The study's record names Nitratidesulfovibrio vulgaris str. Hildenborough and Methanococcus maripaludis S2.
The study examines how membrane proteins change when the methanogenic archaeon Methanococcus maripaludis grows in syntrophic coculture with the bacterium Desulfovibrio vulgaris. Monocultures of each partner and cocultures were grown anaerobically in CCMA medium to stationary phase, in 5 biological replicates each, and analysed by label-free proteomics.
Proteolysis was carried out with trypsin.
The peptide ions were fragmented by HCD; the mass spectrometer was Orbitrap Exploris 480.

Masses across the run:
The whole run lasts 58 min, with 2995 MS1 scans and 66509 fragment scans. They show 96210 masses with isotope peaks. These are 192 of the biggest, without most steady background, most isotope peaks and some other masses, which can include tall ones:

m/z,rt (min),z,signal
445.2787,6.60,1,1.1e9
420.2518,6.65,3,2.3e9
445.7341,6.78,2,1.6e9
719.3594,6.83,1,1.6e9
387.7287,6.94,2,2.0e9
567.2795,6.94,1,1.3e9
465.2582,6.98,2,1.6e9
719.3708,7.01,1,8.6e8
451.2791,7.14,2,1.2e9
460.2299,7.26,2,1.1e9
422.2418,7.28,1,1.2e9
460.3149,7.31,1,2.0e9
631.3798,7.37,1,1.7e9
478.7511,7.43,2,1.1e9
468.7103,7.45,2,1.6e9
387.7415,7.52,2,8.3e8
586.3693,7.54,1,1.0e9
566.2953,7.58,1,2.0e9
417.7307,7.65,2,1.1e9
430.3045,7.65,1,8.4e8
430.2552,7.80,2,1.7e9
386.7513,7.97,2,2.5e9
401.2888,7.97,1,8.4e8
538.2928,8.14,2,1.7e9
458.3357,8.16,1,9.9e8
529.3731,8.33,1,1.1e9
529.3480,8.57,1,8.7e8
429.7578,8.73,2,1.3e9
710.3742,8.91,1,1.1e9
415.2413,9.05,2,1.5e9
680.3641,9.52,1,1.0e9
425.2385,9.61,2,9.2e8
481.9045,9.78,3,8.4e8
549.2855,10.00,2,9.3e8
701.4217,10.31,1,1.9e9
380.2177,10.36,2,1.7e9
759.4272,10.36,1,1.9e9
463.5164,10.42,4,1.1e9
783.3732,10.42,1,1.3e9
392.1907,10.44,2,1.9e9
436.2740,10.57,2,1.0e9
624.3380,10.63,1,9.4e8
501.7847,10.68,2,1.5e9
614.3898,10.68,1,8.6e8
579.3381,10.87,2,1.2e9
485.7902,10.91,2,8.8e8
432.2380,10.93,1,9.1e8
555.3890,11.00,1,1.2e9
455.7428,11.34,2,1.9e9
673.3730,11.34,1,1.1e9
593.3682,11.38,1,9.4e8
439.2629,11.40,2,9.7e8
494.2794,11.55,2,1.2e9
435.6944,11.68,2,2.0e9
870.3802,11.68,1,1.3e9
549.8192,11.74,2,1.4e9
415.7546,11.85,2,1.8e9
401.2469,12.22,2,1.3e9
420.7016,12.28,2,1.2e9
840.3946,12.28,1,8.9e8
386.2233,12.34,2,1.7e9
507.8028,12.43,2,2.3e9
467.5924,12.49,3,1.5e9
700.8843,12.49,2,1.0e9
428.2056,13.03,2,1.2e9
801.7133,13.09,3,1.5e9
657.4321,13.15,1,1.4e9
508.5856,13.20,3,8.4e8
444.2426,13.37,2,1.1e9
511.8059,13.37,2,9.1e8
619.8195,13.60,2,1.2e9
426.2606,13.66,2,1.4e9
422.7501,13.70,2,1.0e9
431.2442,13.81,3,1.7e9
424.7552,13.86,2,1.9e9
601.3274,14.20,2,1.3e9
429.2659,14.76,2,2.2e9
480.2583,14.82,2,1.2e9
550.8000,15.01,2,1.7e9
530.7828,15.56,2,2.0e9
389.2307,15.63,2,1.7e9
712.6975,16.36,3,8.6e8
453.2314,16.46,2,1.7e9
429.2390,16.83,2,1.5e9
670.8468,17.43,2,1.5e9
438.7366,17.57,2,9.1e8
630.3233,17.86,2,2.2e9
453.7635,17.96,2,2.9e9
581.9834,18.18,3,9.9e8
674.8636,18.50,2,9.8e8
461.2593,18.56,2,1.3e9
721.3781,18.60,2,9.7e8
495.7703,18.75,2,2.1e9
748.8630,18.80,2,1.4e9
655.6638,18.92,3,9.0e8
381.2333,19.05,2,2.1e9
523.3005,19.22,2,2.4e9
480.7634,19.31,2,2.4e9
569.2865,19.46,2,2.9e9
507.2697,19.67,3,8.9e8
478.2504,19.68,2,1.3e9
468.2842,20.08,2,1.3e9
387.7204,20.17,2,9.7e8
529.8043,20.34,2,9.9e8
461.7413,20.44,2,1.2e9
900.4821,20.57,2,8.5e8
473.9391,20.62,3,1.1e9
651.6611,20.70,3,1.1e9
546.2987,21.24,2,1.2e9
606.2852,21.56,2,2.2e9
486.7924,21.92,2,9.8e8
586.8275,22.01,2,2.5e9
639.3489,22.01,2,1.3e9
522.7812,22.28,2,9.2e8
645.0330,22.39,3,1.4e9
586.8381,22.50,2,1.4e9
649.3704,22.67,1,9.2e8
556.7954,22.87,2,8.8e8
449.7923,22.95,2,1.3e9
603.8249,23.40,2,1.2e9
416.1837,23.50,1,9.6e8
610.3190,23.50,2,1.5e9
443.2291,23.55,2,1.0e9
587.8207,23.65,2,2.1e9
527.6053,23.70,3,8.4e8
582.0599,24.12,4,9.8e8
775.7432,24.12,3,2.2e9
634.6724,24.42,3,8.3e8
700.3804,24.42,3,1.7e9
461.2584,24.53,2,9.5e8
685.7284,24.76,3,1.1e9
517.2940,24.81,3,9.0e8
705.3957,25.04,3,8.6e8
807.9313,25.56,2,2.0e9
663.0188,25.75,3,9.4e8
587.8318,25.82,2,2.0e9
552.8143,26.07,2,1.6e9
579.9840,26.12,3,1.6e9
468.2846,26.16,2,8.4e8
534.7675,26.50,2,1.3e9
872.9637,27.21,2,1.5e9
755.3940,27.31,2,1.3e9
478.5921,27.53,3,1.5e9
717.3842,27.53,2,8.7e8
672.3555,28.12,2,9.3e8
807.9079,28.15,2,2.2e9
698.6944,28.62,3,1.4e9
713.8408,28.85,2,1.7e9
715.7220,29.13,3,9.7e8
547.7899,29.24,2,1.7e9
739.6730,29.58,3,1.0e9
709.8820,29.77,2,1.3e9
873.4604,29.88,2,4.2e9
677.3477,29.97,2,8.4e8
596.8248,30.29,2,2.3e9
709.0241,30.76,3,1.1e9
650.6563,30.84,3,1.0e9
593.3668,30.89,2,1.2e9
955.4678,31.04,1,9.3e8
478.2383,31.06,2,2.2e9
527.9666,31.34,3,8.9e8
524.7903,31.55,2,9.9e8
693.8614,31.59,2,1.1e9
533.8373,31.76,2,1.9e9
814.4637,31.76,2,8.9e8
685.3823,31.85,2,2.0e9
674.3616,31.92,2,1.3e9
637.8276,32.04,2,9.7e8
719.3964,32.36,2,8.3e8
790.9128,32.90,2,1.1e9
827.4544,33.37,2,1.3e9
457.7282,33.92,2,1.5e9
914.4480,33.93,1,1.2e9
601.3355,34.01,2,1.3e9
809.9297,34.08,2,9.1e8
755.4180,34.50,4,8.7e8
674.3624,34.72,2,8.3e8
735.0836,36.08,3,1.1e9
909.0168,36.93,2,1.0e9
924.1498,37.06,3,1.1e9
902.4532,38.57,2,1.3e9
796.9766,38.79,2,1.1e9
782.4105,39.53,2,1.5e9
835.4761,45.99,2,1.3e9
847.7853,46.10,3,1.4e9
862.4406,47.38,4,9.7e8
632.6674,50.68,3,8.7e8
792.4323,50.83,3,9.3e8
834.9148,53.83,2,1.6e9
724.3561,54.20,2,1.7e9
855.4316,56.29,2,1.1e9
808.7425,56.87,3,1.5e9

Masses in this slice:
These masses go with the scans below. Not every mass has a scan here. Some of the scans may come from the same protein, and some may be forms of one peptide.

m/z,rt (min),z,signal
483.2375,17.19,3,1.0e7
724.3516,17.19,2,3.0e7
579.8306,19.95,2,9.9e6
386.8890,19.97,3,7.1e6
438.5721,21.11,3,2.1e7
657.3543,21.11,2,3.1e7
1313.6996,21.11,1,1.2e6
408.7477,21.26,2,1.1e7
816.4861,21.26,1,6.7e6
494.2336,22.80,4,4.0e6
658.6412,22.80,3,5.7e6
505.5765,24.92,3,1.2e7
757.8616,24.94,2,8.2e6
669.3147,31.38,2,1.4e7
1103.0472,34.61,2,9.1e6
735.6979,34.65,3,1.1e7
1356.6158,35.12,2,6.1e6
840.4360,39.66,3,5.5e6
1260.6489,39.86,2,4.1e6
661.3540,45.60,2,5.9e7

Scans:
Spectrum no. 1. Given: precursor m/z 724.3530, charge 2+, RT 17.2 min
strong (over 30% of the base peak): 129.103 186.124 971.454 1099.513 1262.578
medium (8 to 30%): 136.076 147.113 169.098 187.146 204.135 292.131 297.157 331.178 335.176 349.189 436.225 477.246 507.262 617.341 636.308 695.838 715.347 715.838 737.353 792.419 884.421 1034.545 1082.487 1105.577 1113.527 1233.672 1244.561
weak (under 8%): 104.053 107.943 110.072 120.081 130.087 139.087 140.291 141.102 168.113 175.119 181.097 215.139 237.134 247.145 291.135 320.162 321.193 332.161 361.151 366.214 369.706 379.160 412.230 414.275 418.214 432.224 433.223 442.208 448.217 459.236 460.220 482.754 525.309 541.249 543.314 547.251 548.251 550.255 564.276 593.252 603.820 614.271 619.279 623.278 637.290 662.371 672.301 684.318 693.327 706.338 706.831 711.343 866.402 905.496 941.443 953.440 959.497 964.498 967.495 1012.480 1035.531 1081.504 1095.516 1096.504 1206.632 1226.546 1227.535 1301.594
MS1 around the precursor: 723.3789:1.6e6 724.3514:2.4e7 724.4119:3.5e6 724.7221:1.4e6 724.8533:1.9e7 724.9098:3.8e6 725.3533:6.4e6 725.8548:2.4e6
Fragment assignments: 129.10: y(1)-H2O; 971.45: y(9); 186.12: b(2); 1262.58: y(11); 1099.51: y(10); 884.42: y(8); 349.19: b(3); 737.35: y(7); 204.14: y(2); 331.18: b(3)-H2O; 507.26: y(5); 436.23: y(4); 335.18: y(3); 1082.49: y(10)-NH3; 136.08: immonium Y; 715.35: prec-H2O^2; 292.13: int YQ; 147.11: y(1); 636.31: y(6); 715.84: prec-NH3^2; 1113.53: b(10); 477.25: b(4); 1244.56: b(11); 695.84: y(12)^2; 169.10: b(2)-NH3; 953.44: y(9)-H2O; 460.22: b(4)-NH3; 1081.50: y(10)-H2O; 1095.52: b(10)-H2O; 130.09: y(1)-NH3; 104.05: immonium M; 1012.48: b(9); 1227.54: b(11)-NH3; 619.28: y(6)-NH3; 941.44: b(8); 321.19: a(3); 711.34: b(6); 1301.59: b(12); 1226.55: b(11)-H2O; 623.28: y(11)-NH3^2; 564.28: b(5); 614.27: b(11)-NH3^2; 1096.50: b(10)-NH3; 418.21: y(4)-H2O; 547.25: b(5)-NH3; 379.16: int YQS; 332.16: b(3)-NH3; 361.15: int YQS-H2O; 459.24: b(4)-H2O; 120.08: immonium F; 550.26: y(10)^2; 168.11: b(2)-H2O
Assignment: GKYQSFTEATMGK, confident, 99%
Protein: ADP-L-glycero-D-manno-heptose-6-epimerase (hldD, Q72ET7, Nitratidesulfovibrio vulgaris)
Probably co-isolated: TIKAELSESTLQK/2 at m/z 724.41, with 215.14: b(2); 414.28: b(4); 543.31: b(5); 905.50: y(8); 1034.55: y(9); 1105.58: y(10); 1233.67: y(11)

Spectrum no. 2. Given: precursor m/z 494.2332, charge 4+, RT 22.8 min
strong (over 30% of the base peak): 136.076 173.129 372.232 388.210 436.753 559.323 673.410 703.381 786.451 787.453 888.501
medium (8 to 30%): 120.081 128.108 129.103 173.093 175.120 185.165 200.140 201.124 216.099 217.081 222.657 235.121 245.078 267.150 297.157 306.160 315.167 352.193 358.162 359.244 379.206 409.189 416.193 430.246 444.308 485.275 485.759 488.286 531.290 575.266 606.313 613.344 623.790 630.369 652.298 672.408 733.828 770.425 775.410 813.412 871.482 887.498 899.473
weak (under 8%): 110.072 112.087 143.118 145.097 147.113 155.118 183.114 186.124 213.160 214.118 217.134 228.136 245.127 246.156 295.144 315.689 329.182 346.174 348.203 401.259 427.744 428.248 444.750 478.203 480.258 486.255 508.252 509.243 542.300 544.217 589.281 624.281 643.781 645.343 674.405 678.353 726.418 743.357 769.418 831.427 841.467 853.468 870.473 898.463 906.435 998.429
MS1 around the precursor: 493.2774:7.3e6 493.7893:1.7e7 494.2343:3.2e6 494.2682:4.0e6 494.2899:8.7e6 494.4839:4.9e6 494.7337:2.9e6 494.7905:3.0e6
Fragment assignments: 136.08: immonium Y; 175.12: y(1); 306.16: y(2); 120.08: immonium F; 652.30: y(11)^2; 409.19: b(3); 606.31: y(5); 733.83: y(12)^2; 575.27: y(9)^2; 416.19: y(10)^3; 623.79: y(10)^2; 267.15: a(2); 295.14: b(2); 478.20: y(4); 110.07: immonium H; 743.36: y(6); 589.28: y(5)-NH3; 508.25: b(4); 906.44: y(7); 112.09: immonium R-NH3; 643.78: y(11)-NH3^2
Assignment: FFNVYGPNEYHKGDMR, confident, 99%
Protein: ADP-L-glycero-D-manno-heptose-6-epimerase (hldD, Q72ET7, Nitratidesulfovibrio vulgaris)
Probably co-isolated: VTNLAELAR/2 at m/z 493.79, with 201.12: b(2); 246.16: y(2); 315.17: b(3); 359.24: y(3); 428.25: b(4); 488.29: y(4); 559.32: y(5); 672.41: y(6); 786.45: y(7); 887.50: y(8)

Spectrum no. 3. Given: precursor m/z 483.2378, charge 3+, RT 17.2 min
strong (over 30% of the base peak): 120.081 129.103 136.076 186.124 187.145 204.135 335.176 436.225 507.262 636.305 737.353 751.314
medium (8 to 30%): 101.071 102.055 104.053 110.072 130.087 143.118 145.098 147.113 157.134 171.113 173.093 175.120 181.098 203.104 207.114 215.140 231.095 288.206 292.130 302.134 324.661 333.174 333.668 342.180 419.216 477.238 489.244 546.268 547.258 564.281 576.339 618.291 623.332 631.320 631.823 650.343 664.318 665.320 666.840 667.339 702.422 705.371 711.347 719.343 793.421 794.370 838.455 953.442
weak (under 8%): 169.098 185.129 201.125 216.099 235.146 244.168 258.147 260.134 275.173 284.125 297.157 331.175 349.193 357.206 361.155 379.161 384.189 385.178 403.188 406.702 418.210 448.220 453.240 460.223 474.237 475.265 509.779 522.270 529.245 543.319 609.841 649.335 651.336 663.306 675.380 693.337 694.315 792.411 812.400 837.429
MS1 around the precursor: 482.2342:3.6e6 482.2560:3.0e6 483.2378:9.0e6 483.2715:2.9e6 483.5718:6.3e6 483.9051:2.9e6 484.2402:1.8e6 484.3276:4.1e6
Same neutral mass as scan 1, at another charge and at about the same time. The peaks in common include scan 1's b(6), y(1), y(2), y(3), y(4), y(5), y(6) and y(7).
Fragment assignments: 120.08: immonium F; 129.10: y(1)-H2O; 507.26: y(5); 737.35: y(7); 636.31: y(6); 204.14: y(2); 436.23: y(4); 136.08: immonium Y; 335.18: y(3); 186.12: b(2); 102.06: immonium E; 618.29: y(6)-H2O; 147.11: y(1); 564.28: b(5); 292.13: int YQ; 546.27: b(5)-H2O; 104.05: immonium M; 719.34: y(7)-H2O; 953.44: y(9)-H2O; 711.35: b(6); 547.26: b(5)-NH3; 101.07: immonium Q; 130.09: y(1)-NH3; 173.09: int AT; 302.13: int TEA; 145.10: int AT-CO; 284.13: int TEA-H2O; 169.10: b(2)-NH3; 331.18: b(3)-H2O; 406.70: b(7)^2; 379.16: int YQS; 418.21: y(4)-H2O; 693.34: b(6)-H2O; 216.10: int QS; 460.22: b(4)-NH3; 812.40: b(7); 361.16: int ATMG
Assignment: GKYQSFTEATMGK, confident, 99%
Protein: ADP-L-glycero-D-manno-heptose-6-epimerase (hldD, Q72ET7, Nitratidesulfovibrio vulgaris)

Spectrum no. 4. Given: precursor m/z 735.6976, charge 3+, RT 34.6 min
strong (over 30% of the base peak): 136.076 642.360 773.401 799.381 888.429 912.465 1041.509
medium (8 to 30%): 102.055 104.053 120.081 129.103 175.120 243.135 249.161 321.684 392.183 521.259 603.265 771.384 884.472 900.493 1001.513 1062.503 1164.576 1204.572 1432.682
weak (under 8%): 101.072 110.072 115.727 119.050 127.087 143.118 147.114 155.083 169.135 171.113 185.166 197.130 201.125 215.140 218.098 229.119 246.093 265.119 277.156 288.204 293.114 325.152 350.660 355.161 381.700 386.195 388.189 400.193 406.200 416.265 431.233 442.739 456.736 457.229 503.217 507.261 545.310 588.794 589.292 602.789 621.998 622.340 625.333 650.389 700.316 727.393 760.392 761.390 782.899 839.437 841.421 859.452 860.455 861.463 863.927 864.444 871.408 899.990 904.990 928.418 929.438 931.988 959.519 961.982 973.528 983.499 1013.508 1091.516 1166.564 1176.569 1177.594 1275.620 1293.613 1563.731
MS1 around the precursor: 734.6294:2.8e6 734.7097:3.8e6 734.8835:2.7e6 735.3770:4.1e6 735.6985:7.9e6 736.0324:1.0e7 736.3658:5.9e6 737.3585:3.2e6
Fragment assignments: 642.36: y(5); 888.43: y(7); 1041.51: b(9); 136.08: immonium Y; 773.40: y(6); 799.38: b(7); 912.47: b(8); 1001.51: y(8); 1204.57: b(10); 521.26: b(9)^2; 1164.58: y(9); 175.12: y(1); 321.68: y(5)^2; 249.16: int YI-CO; 884.47: a(8); 392.18: int YID; 102.06: immonium E; 104.05: immonium M; 243.14: int IE; 1432.68: b(12); 771.38: a(7); 456.74: b(8)^2; 416.27: y(3); 602.79: b(10)^2; 625.33: y(5)-NH3; 1293.61: y(10); 229.12: int ID; 1013.51: a(9); 545.31: y(4); 265.12: int EY-CO; 293.11: int EY; 700.32: b(6); 400.19: b(7)^2; 355.16: int PEQ; 197.13: int PV; 169.14: int PV-CO; 215.14: int IE-CO; 288.20: y(2); 277.16: int YI; 406.20: int IEY; 1275.62: y(10)-H2O; 871.41: y(7)-NH3; 983.50: y(8)-H2O; 101.07: immonium Q; 350.66: b(6)^2; 201.13: int ID-CO; 1563.73: b(13); 388.19: int IEY-H2O
Assignment: AMDREPVIEYIDMPEQLR, confident, 99%
Protein: ADP-L-glycero-D-manno-heptose-6-epimerase (hldD, Q72ET7, Nitratidesulfovibrio vulgaris)

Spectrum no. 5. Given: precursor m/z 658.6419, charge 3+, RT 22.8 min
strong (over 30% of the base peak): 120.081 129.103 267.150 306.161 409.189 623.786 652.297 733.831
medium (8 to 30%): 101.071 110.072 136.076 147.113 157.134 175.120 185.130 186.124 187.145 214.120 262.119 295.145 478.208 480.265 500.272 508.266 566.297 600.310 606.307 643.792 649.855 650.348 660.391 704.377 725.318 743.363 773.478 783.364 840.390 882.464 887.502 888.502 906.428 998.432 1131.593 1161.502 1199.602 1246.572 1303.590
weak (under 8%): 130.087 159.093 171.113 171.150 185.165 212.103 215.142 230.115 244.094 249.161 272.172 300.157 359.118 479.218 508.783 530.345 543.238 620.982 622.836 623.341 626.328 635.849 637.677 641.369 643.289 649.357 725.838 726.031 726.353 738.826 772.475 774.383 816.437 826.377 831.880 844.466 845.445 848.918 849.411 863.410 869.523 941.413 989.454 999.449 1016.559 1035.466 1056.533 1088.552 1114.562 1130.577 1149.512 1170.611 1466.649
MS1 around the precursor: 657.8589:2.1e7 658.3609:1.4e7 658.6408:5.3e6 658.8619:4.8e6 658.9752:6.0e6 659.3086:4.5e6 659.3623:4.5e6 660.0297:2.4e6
The same neutral mass as scan 2, in a different charge state and at about the same time. Recurring here: scan 2's y(2), y(4), y(5), y(6), y(7), y(10)^2, y(11)^2 and y(12)^2.
Fragment assignments: 120.08: immonium F; 733.83: y(12)^2; 306.16: y(2); 652.30: y(11)^2; 267.15: a(2); 409.19: b(3); 623.79: y(10)^2; 295.15: b(2); 186.12: int KG; 840.39: y(14)^2; 743.36: y(6); 906.43: y(7); 478.21: y(4); 136.08: immonium Y; 606.31: y(5); 783.36: y(13)^2; 1303.59: y(11); 214.12: int NV; 262.12: int FN; 175.12: y(1); 110.07: immonium H; 725.32: y(12)-NH3^2; 1246.57: y(10); 643.79: y(11)-NH3^2; 1035.47: y(8); 1149.51: y(9); 831.88: y(14)-NH3^2; 1466.65: y(12); 244.09: int NE; 643.29: y(11)-H2O^2; 212.10: int PN
Assignment: FFNVYGPNEYHKGDMR, confident, 99%
Protein: ADP-L-glycero-D-manno-heptose-6-epimerase (hldD, Q72ET7, Nitratidesulfovibrio vulgaris)
Probably co-isolated: ALDQDIENRLK/2 at m/z 657.86, with 147.11: y(1); 185.13: b(2); 300.16: b(3); 530.35: y(4); 772.48: y(6); 887.50: y(7); 1130.58: y(9)

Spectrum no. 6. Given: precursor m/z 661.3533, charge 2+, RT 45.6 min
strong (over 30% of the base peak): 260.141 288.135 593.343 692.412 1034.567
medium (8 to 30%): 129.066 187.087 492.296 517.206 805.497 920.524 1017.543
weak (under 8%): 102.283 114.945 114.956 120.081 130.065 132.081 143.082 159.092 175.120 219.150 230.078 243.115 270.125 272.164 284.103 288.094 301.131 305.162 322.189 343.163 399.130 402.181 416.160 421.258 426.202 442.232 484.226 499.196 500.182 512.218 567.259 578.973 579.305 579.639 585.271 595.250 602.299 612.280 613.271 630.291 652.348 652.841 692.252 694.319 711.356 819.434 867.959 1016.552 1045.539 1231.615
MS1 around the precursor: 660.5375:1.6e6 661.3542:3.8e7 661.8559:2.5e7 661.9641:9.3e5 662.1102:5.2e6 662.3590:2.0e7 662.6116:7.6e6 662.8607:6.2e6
Fragment assignments: 1034.57: y(9); 260.14: a(2); 692.41: y(6); 593.34: y(5); 288.14: b(2); 920.52: y(8); 805.50: y(7); 517.21: b(4); 1017.54: y(9)-NH3; 492.30: y(4); 322.19: y(2); 421.26: y(3); 159.09: immonium W; 175.12: y(1); 343.16: int NDL; 602.30: a(5); 416.16: int WND; 402.18: b(3); 120.08: immonium F; 499.20: b(4)-H2O; 230.08: int ND; 612.28: b(5)-H2O; 270.13: b(2)-H2O; 305.16: y(2)-NH3; 301.13: int WN; 1016.55: y(9)-H2O; 630.29: b(5); 500.18: b(4)-NH3; 442.23: int NDLV; 652.84: prec-NH3^2; 711.36: b(6)-H2O; 652.35: prec-H2O^2; 272.16: int VTA
Assignment: TWNDLVTAVFR, confident, 99%
Protein: ADP-L-glycero-D-manno-heptose-6-epimerase (hldD, Q72ET7, Nitratidesulfovibrio vulgaris)

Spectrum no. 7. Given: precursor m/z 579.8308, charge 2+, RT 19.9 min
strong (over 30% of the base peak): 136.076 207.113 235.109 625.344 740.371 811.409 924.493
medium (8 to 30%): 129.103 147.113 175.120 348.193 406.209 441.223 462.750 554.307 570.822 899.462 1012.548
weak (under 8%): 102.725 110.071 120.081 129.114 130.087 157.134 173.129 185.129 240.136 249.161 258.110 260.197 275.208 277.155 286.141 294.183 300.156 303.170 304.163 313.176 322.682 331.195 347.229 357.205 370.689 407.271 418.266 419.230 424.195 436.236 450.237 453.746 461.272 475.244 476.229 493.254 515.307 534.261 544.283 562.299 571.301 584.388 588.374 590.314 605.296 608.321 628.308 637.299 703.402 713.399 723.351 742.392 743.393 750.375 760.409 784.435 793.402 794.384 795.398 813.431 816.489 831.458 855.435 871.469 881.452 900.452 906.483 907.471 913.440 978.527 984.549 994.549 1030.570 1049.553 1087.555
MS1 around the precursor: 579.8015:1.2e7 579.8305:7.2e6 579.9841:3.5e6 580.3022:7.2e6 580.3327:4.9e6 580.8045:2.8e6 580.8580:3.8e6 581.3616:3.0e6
Fragment assignments: 441.22: b(9)-H2O^2; 147.11: y(1); 129.10: y(1)-H2O; 899.46: b(9); 570.82: prec-H2O^2; 1012.55: b(10); 984.55: a(10); 881.45: b(9)-H2O; 130.09: y(1)-NH3; 703.40: y(7); 260.20: y(2); 286.14: b(5)^2; 515.31: y(10)^2; 347.23: y(3); 588.37: y(6); 418.27: y(4); 871.47: a(9); 795.40: b(8)-NH3; 450.24: b(9)^2; 994.55: b(10)-H2O; 628.31: b(6); 816.49: y(8); 129.11: immonium R
Assignment: EGRLDGIASLK, fairly confident, 90%
Protein: ADP-L-glycero-D-manno-heptose-6-epimerase (hldD, Q72ET7, Nitratidesulfovibrio vulgaris)
Probably co-isolated: AYLADALHER/2 at m/z 579.80, with 175.12: y(1); 235.11: b(2); 304.16: y(2); 348.19: b(3); 419.23: b(4); 534.26: b(5); 554.31: y(4); 605.30: b(6); 625.34: y(5); 740.37: y(6); 811.41: y(7); 855.44: b(8); 924.49: y(8); 1087.56: y(9)

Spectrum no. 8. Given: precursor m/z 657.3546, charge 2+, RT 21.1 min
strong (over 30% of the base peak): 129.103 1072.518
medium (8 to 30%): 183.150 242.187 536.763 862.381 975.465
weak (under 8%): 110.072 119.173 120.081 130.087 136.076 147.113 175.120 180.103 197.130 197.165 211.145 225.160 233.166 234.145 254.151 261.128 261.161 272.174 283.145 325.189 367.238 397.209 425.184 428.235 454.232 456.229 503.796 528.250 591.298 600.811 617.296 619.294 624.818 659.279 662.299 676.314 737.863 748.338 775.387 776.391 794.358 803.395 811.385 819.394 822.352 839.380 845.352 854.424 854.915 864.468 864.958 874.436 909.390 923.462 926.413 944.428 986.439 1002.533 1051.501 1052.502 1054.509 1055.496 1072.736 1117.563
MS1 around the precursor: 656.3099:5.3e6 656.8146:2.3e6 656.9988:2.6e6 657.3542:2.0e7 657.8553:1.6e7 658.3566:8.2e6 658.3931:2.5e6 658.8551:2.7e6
Fragment assignments: 129.10: y(1)-H2O; 1072.52: y(9); 536.76: y(9)^2; 862.38: y(7); 183.15: int PL-CO; 975.47: y(8); 242.19: b(2); 617.30: y(5); 600.81: y(10)^2; 454.23: y(4); 748.34: y(6); 325.19: int PLN; 211.15: int PL; 234.15: y(2); 1054.51: y(9)-H2O; 147.11: y(1); 456.23: int PLNM; 136.08: immonium Y; 1055.50: y(9)-NH3; 619.29: int PLNMY; 225.16: b(2)-NH3; 528.25: y(9)-NH3^2; 676.31: int PLNMYG; 130.09: y(1)-NH3; 397.21: y(3); 845.35: y(7)-NH3
Assignment: LKPLNMYGYSK, confident, 99%
Protein: ADP-L-glycero-D-manno-heptose-6-epimerase (hldD, Q72ET7, Nitratidesulfovibrio vulgaris)

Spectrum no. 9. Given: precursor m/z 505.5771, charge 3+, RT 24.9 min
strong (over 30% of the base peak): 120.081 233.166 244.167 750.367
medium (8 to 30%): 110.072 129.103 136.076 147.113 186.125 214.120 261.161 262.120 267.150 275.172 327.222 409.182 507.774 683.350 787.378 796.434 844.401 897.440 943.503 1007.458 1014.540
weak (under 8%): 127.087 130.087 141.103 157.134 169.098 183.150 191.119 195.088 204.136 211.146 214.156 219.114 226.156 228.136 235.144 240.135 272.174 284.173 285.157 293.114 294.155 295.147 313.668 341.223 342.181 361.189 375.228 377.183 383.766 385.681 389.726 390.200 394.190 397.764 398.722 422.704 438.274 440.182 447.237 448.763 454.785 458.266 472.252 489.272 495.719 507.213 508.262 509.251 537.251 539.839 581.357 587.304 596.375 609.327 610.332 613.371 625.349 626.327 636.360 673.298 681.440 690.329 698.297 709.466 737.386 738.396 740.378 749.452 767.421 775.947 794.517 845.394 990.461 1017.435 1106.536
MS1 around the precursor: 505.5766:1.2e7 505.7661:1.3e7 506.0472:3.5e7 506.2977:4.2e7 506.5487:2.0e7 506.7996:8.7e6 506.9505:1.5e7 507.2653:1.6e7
Against scan 2, this peptide measures about 459.19 Da lighter. Recurring here: scan 2's b(2) and b(4). Moved by the same mass, divided by the ion's charge: scan 2's y(5) to 147.11 (y(1) here), y(7) to 447.24 (y(3) here), y(10)^2 to 394.19 (y(6)^2 here), y(11)^2 to 422.70 (y(7)^2 here).
Fragment assignments: 120.08: immonium F; 129.10: y(1)-H2O; 136.08: immonium Y; 844.40: y(7); 267.15: a(2); 1007.46: y(8); 110.07: immonium H; 147.11: y(1); 787.38: y(6); 394.19: y(6)^2; 130.09: y(1)-NH3; 422.70: y(7)^2; 295.15: b(2); 690.33: y(5); 284.17: y(2); 508.26: b(4); 361.19: int FNV; 447.24: y(3); 377.18: int NVY; 385.68: y(6)-NH3^2; 1106.54: y(9); 673.30: y(5)-NH3; 495.72: y(8)-NH3^2
Assignment: FFNVYGPNEYHK, confident, 99%
Protein: ADP-L-glycero-D-manno-heptose-6-epimerase (hldD, Q72ET7, Nitratidesulfovibrio vulgaris)
Probably co-isolated: LFYEVDPK/2 at m/z 505.77, with 244.17: y(2); 261.16: b(2); 458.27: y(4); 587.30: y(5); 750.37: y(6); 897.44: y(7)

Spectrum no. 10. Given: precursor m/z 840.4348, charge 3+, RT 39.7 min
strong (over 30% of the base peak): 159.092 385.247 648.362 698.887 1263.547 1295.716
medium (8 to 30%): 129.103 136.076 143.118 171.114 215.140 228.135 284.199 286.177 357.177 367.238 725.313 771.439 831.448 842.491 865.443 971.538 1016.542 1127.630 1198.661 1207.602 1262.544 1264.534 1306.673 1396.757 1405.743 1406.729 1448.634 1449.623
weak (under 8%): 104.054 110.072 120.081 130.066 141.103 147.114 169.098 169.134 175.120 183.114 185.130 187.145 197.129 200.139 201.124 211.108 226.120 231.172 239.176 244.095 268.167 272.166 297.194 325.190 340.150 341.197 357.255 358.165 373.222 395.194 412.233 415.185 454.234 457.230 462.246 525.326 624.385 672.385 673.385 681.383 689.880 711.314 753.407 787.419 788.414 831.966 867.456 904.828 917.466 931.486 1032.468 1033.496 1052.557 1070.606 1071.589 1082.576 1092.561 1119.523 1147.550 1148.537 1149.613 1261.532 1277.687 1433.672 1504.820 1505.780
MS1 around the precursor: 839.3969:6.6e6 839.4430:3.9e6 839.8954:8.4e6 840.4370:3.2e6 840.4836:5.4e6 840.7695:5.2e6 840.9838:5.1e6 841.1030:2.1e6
Fragment assignments: 159.09: immonium W; 228.14: b(2); 129.10: y(1)-H2O; 357.18: b(3); 1306.67: y(11); 1207.60: y(10); 1016.54: y(18)^2; 1405.74: y(12); 865.44: y(7); 931.49: y(16)^2; 1504.82: y(13); 1092.56: y(9); 211.11: b(2)-NH3; 340.15: b(3)-NH3; 200.14: a(2); 147.11: y(1); 104.05: immonium M
Assignment: LNEMGIEDIVVVDNLSTSEKWK, confident, 99%
Protein: ADP-L-glycero-D-manno-heptose-6-epimerase (hldD, Q72ET7, Nitratidesulfovibrio vulgaris)
Probably co-isolated: VAITPAGVEAFVLAGHK/2 at m/z 840.48, with 171.11: b(2); 284.20: b(3); 341.20: y(3); 385.25: b(4); 412.23: y(4); 624.39: y(6); 842.49: y(8); 971.54: y(9); 1070.61: y(10); 1127.63: y(11); 1198.66: y(12); 1295.72: y(13); 1396.76: y(14)

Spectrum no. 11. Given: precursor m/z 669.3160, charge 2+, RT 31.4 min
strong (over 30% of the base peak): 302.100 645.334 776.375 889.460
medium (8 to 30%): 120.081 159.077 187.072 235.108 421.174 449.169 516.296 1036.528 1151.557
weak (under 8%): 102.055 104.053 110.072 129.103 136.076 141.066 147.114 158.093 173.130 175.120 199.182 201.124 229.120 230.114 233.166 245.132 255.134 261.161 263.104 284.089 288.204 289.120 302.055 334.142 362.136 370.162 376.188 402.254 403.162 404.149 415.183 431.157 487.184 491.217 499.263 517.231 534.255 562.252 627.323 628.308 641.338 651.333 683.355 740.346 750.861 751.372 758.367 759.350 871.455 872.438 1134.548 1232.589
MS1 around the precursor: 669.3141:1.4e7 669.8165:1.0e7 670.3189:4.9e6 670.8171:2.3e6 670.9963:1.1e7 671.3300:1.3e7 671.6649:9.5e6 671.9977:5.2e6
Fragment assignments: 776.38: y(6); 302.10: b(3); 889.46: y(7); 645.33: y(5); 187.07: b(2); 120.08: immonium F; 1036.53: y(8); 516.30: y(4); 159.08: a(2); 449.17: b(4); 1151.56: y(9); 421.17: a(4); 235.11: int DF-CO; 175.12: y(1); 263.10: int DF; 562.25: b(5); 233.17: int FL-CO; 759.35: y(6)-NH3; 376.19: int DFL; 261.16: int FL; 534.26: a(5); 288.20: y(2); 872.44: y(7)-NH3; 628.31: y(5)-NH3; 334.14: int ADF; 284.09: b(3)-H2O; 758.37: y(6)-H2O; 627.32: y(5)-H2O; 499.26: y(4)-NH3; 104.05: immonium M; 871.46: y(7)-H2O; 102.06: immonium E; 245.13: int LM; 158.09: y(1)-NH3; 431.16: b(4)-H2O
Assignment: DADFLMENNLR, confident, 99%
Protein: ADP-L-glycero-D-manno-heptose-6-epimerase (hldD, Q72ET7, Nitratidesulfovibrio vulgaris)

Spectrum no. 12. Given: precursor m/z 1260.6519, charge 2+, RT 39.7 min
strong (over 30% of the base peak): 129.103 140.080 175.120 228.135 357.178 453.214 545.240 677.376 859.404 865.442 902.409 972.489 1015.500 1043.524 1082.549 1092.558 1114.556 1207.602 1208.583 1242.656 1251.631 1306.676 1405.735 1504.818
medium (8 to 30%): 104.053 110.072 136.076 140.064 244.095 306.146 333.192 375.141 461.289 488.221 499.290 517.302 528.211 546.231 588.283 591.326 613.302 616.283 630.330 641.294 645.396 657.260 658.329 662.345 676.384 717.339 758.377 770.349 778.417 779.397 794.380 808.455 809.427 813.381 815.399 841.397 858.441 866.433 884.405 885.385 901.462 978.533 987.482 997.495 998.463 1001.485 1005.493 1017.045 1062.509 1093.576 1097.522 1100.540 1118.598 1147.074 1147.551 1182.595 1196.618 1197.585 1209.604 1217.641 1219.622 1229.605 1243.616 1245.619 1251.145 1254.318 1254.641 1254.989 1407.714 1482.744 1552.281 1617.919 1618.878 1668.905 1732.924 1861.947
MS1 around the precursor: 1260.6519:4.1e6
Fragment assignments: 1405.74: y(12); 1207.60: y(10); 1114.56: b(10); 1306.68: y(11); 357.18: b(3); 1504.82: y(13); 1251.63: prec-NH3^2; 129.10: y(1)-H2O; 1092.56: y(9); 902.41: b(8); 865.44: y(7); 677.38: y(5); 545.24: b(5); 1015.50: b(9); 228.14: b(2); 1251.15: prec-H2O^2; 658.33: b(6); 1732.92: y(15); 333.19: y(2); 778.42: y(6); 885.39: b(8)-NH3; 1861.95: y(16); 641.29: b(6)-NH3; 858.44: y(15)-NH3^2; 630.33: a(6); 998.46: b(9)-NH3; 770.35: b(7)-NH3; 978.53: y(8); 528.21: b(5)-NH3; 1097.52: b(10)-NH3; 987.48: a(9); 1617.92: y(14); 104.05: immonium M; 488.22: b(4); 461.29: y(3)
Assignment: LNEMGIEDIVVVDNLSTSEKWK at M+1, confident, 99%
Protein: ADP-L-glycero-D-manno-heptose-6-epimerase (hldD, Q72ET7, Nitratidesulfovibrio vulgaris)

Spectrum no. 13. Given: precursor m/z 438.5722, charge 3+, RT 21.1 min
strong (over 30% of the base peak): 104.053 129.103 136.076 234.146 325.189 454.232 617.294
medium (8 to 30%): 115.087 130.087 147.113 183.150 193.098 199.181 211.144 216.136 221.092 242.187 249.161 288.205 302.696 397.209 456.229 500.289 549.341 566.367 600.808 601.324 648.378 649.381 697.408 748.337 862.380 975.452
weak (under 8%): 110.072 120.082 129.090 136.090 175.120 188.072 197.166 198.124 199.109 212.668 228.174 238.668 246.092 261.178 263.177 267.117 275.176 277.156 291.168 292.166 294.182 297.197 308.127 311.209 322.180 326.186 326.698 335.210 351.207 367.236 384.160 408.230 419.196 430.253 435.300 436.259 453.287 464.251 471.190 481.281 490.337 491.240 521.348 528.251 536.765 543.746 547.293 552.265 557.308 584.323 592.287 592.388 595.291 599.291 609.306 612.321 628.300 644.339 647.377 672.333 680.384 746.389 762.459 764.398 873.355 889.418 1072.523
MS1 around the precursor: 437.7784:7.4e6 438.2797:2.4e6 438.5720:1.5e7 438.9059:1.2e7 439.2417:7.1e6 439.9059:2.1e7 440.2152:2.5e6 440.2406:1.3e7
The same neutral mass as scan 8, in a different charge state and at about the same time. Shared peaks include scan 8's y(4), y(5), y(6), y(7), y(8), y(9), y(9)^2 and y(10)^2.
Fragment assignments: 454.23: y(4); 136.08: immonium Y; 129.10: y(1)-H2O; 617.29: y(5); 234.15: y(2); 104.05: immonium M; 325.19: int PLN; 183.15: int PL-CO; 147.11: y(1); 748.34: y(6); 549.34: b(5)-NH3; 397.21: y(3); 862.38: y(7); 216.14: y(2)-H2O; 456.23: int PLNM; 600.81: y(10)^2; 211.14: int PL; 566.37: b(5); 193.10: int YG-CO; 221.09: int YG; 697.41: b(6); 130.09: y(1)-NH3; 975.45: y(8); 242.19: b(2); 536.77: y(9)^2; 680.38: b(6)-NH3; 1072.52: y(9); 528.25: y(9)-NH3^2; 275.18: b(5)-NH3^2; 384.16: int YGY; 599.29: y(5)-H2O; 199.11: y(3)^2; 471.19: int YGYS; 435.30: b(4)-NH3; 308.13: int GYS; 246.09: int NM
Assignment: LKPLNMYGYSK, confident, 99%
Protein: ADP-L-glycero-D-manno-heptose-6-epimerase (hldD, Q72ET7, Nitratidesulfovibrio vulgaris)

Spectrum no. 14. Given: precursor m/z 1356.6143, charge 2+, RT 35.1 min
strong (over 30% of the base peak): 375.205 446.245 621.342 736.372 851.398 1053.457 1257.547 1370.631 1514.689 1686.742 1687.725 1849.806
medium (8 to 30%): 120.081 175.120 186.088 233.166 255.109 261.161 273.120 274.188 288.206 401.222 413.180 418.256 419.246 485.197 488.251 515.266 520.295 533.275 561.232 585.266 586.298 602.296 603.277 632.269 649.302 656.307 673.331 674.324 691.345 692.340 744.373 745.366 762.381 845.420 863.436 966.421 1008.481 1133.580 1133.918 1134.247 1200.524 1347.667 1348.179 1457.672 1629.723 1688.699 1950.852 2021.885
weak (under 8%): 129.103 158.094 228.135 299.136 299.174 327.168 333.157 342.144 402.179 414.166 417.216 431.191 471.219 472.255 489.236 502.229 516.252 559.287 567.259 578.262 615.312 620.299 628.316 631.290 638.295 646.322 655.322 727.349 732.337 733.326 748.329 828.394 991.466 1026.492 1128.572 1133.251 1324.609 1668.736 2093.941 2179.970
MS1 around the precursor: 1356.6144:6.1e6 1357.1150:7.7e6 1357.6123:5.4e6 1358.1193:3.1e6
Fragment assignments: 1257.55: y(11); 1686.74: y(16); 1053.46: y(9); 375.21: b(3); 1514.69: y(14); 621.34: y(5); 736.37: y(6); 851.40: y(7); 1370.63: y(12); 446.25: b(4); 1849.81: y(17); 233.17: a(2); 175.12: y(1); 120.08: immonium F; 1200.52: y(10); 1950.85: y(18); 762.38: b(8); 673.33: b(7)-H2O; 845.42: b(9)-H2O; 966.42: y(8); 691.35: b(7); 261.16: b(2); 419.25: y(3); 520.30: y(4); 533.28: b(5); 863.44: b(9); 1457.67: y(13); 288.21: y(2); 186.09: int NA; 2021.89: y(19); 1008.48: b(10)-H2O; 1629.72: y(15); 744.37: b(8)-H2O; 674.32: b(7)-NH3; 602.30: b(6)-H2O; 515.27: b(5)-H2O; 603.28: b(6)-NH3; 273.12: int NAS; 255.11: int NAS-H2O; 158.09: y(1)-NH3; 1026.49: b(10); 228.14: int IN; 2179.97: y(21); 299.17: int INA; 516.25: b(5)-NH3; 1668.74: y(16)-H2O
Assignment: FINASSAATYGDGSLGFSDDDTTMLR, confident, 99%
Protein: ADP-L-glycero-D-manno-heptose-6-epimerase (hldD, Q72ET7, Nitratidesulfovibrio vulgaris)

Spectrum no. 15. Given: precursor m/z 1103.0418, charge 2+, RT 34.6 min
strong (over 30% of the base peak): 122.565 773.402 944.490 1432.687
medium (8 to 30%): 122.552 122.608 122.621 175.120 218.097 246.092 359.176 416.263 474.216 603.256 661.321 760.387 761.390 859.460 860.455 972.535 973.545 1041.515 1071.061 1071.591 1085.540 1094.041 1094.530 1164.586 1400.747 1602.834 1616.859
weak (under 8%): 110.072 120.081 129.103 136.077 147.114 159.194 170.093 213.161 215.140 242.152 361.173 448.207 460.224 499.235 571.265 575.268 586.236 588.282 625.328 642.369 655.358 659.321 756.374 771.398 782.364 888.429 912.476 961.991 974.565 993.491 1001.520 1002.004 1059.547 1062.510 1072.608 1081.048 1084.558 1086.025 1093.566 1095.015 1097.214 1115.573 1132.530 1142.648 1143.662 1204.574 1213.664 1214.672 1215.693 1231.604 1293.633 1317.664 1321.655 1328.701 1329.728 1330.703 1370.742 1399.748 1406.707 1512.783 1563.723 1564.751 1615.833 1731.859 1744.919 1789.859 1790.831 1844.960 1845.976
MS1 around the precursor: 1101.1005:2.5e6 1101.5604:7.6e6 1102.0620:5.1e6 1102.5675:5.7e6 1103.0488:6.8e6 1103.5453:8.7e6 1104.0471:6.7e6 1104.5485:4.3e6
Same neutral mass as scan 4, at another charge and at about the same time. Shared peaks include scan 4's y(1), y(3), y(5), y(6), y(7), y(8), y(9) and y(10).
Fragment assignments: 773.40: y(6); 1432.69: b(12); 944.49: y(15)^2; 1094.53: prec-NH3^2; 1094.04: prec-H2O^2; 175.12: y(1); 1602.83: y(13); 603.26: b(5); 1164.59: y(9); 1041.52: b(9); 474.22: b(4); 416.26: y(3); 625.33: y(5)-NH3; 1563.72: b(13); 642.37: y(5); 1293.63: y(10); 242.15: int QL; 888.43: y(7); 756.37: y(6)-NH3; 1406.71: y(11); 136.08: immonium Y; 1789.86: b(15); 1204.57: b(10); 586.24: b(5)-NH3; 575.27: a(5); 1317.66: b(11); 993.49: y(16)-NH3^2; 1731.86: y(14); 1002.00: y(16)^2; 1001.52: y(8); 912.48: b(8); 213.16: int VI; 782.36: b(13)^2; 659.32: b(11)^2
Assignment: AMDREPVIEYIDMPEQLR, confident, 99%
Protein: ADP-L-glycero-D-manno-heptose-6-epimerase (hldD, Q72ET7, Nitratidesulfovibrio vulgaris)
Probably co-isolated: NMITGASQADAAVLVVNVDDAK/2 at m/z 1101.56, with 147.11: y(1); 246.09: b(2); 359.18: b(3); 448.21: y(4); 460.22: b(4); 588.28: b(6); 661.32: y(6); 760.39: y(7); 859.46: y(8); 972.54: y(9); 1142.65: y(11); 1399.75: y(14)

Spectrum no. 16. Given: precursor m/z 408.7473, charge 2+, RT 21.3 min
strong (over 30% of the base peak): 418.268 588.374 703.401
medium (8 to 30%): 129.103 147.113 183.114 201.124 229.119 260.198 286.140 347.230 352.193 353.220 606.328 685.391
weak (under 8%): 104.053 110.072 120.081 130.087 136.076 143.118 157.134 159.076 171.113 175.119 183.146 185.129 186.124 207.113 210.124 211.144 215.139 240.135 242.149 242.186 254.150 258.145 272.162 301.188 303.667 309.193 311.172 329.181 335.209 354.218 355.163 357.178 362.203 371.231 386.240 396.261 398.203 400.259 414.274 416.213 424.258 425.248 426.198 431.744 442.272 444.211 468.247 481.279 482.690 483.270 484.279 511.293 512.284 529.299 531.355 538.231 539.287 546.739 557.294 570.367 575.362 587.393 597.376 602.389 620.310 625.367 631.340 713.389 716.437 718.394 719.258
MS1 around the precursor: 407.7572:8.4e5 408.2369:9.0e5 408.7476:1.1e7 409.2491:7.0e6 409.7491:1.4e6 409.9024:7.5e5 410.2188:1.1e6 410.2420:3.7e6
Against scan 7, the neutral mass is about 342.17 Da lighter. Shared peaks include that scan's y(1), y(2), y(3), y(4), y(6) and y(7). Shifted by that mass: that scan's b(6) to 286.14 (b(3) here), b(9) to 557.29 (b(6) here).
Fragment assignments: 703.40: y(7); 588.37: y(6); 418.27: y(4); 201.12: a(2); 229.12: b(2); 347.23: y(3); 685.39: y(7)-H2O; 286.14: b(3); 147.11: y(1); 129.10: y(1)-H2O; 260.20: y(2); 130.09: y(1)-NH3; 157.13: int IA-CO; 329.18: int GIAS; 531.36: y(5); 143.12: int GI-CO; 400.26: y(4)-H2O; 357.18: int DGIA; 242.15: int GIA; 539.29: b(6)-H2O; 171.11: int GI; 254.15: int IAS-H2O; 570.37: y(6)-H2O; 242.19: y(2)-H2O; 557.29: b(6); 258.15: a(3); 529.30: a(6); 272.16: int IAS; 159.08: int AS; 185.13: int IA
Assignment: LDGIASLK, confident, 99%
Protein: ADP-L-glycero-D-manno-heptose-6-epimerase (hldD, Q72ET7, Nitratidesulfovibrio vulgaris)

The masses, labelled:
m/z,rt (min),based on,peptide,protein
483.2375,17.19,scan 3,GKYQSFTEATMGK,hldD
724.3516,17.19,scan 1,GKYQSFTEATMGK,hldD
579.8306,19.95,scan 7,EGRLDGIASLK,hldD
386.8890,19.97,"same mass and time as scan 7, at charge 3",EGRLDGIASLK,hldD
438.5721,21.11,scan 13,LKPLNMYGYSK,hldD
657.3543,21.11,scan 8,LKPLNMYGYSK,hldD
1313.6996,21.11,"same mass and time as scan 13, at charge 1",LKPLNMYGYSK,hldD
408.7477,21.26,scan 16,LDGIASLK,hldD
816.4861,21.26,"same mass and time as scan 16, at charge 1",LDGIASLK,hldD
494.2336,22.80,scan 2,FFNVYGPNEYHKGDMR,hldD
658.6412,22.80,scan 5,FFNVYGPNEYHKGDMR,hldD
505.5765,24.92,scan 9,FFNVYGPNEYHK,hldD
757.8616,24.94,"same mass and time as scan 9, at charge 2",FFNVYGPNEYHK,hldD
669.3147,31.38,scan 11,DADFLMENNLR,hldD
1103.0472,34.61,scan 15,AMDREPVIEYIDMPEQLR,hldD
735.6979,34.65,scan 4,AMDREPVIEYIDMPEQLR,hldD
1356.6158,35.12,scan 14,FINASSAATYGDGSLGFSDDDTTMLR,hldD
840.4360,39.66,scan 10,LNEMGIEDIVVVDNLSTSEKWK,hldD
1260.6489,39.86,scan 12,LNEMGIEDIVVVDNLSTSEKWK at M+1,hldD
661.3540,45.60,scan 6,TWNDLVTAVFR,hldD

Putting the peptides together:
- Scans 1, 2, 3, 4, 5, 6, 7, 8, 9, 10, 11, 12, 13, 14, 15 and 16: 11 peptides of ADP-L-glycero-D-manno-heptose-6-epimerase (hldD, Q72ET7, Nitratidesulfovibrio vulgaris). These scans cover residues 19-40, 85-95, 111-147, 157-183 and 250-291 of its 323 residues.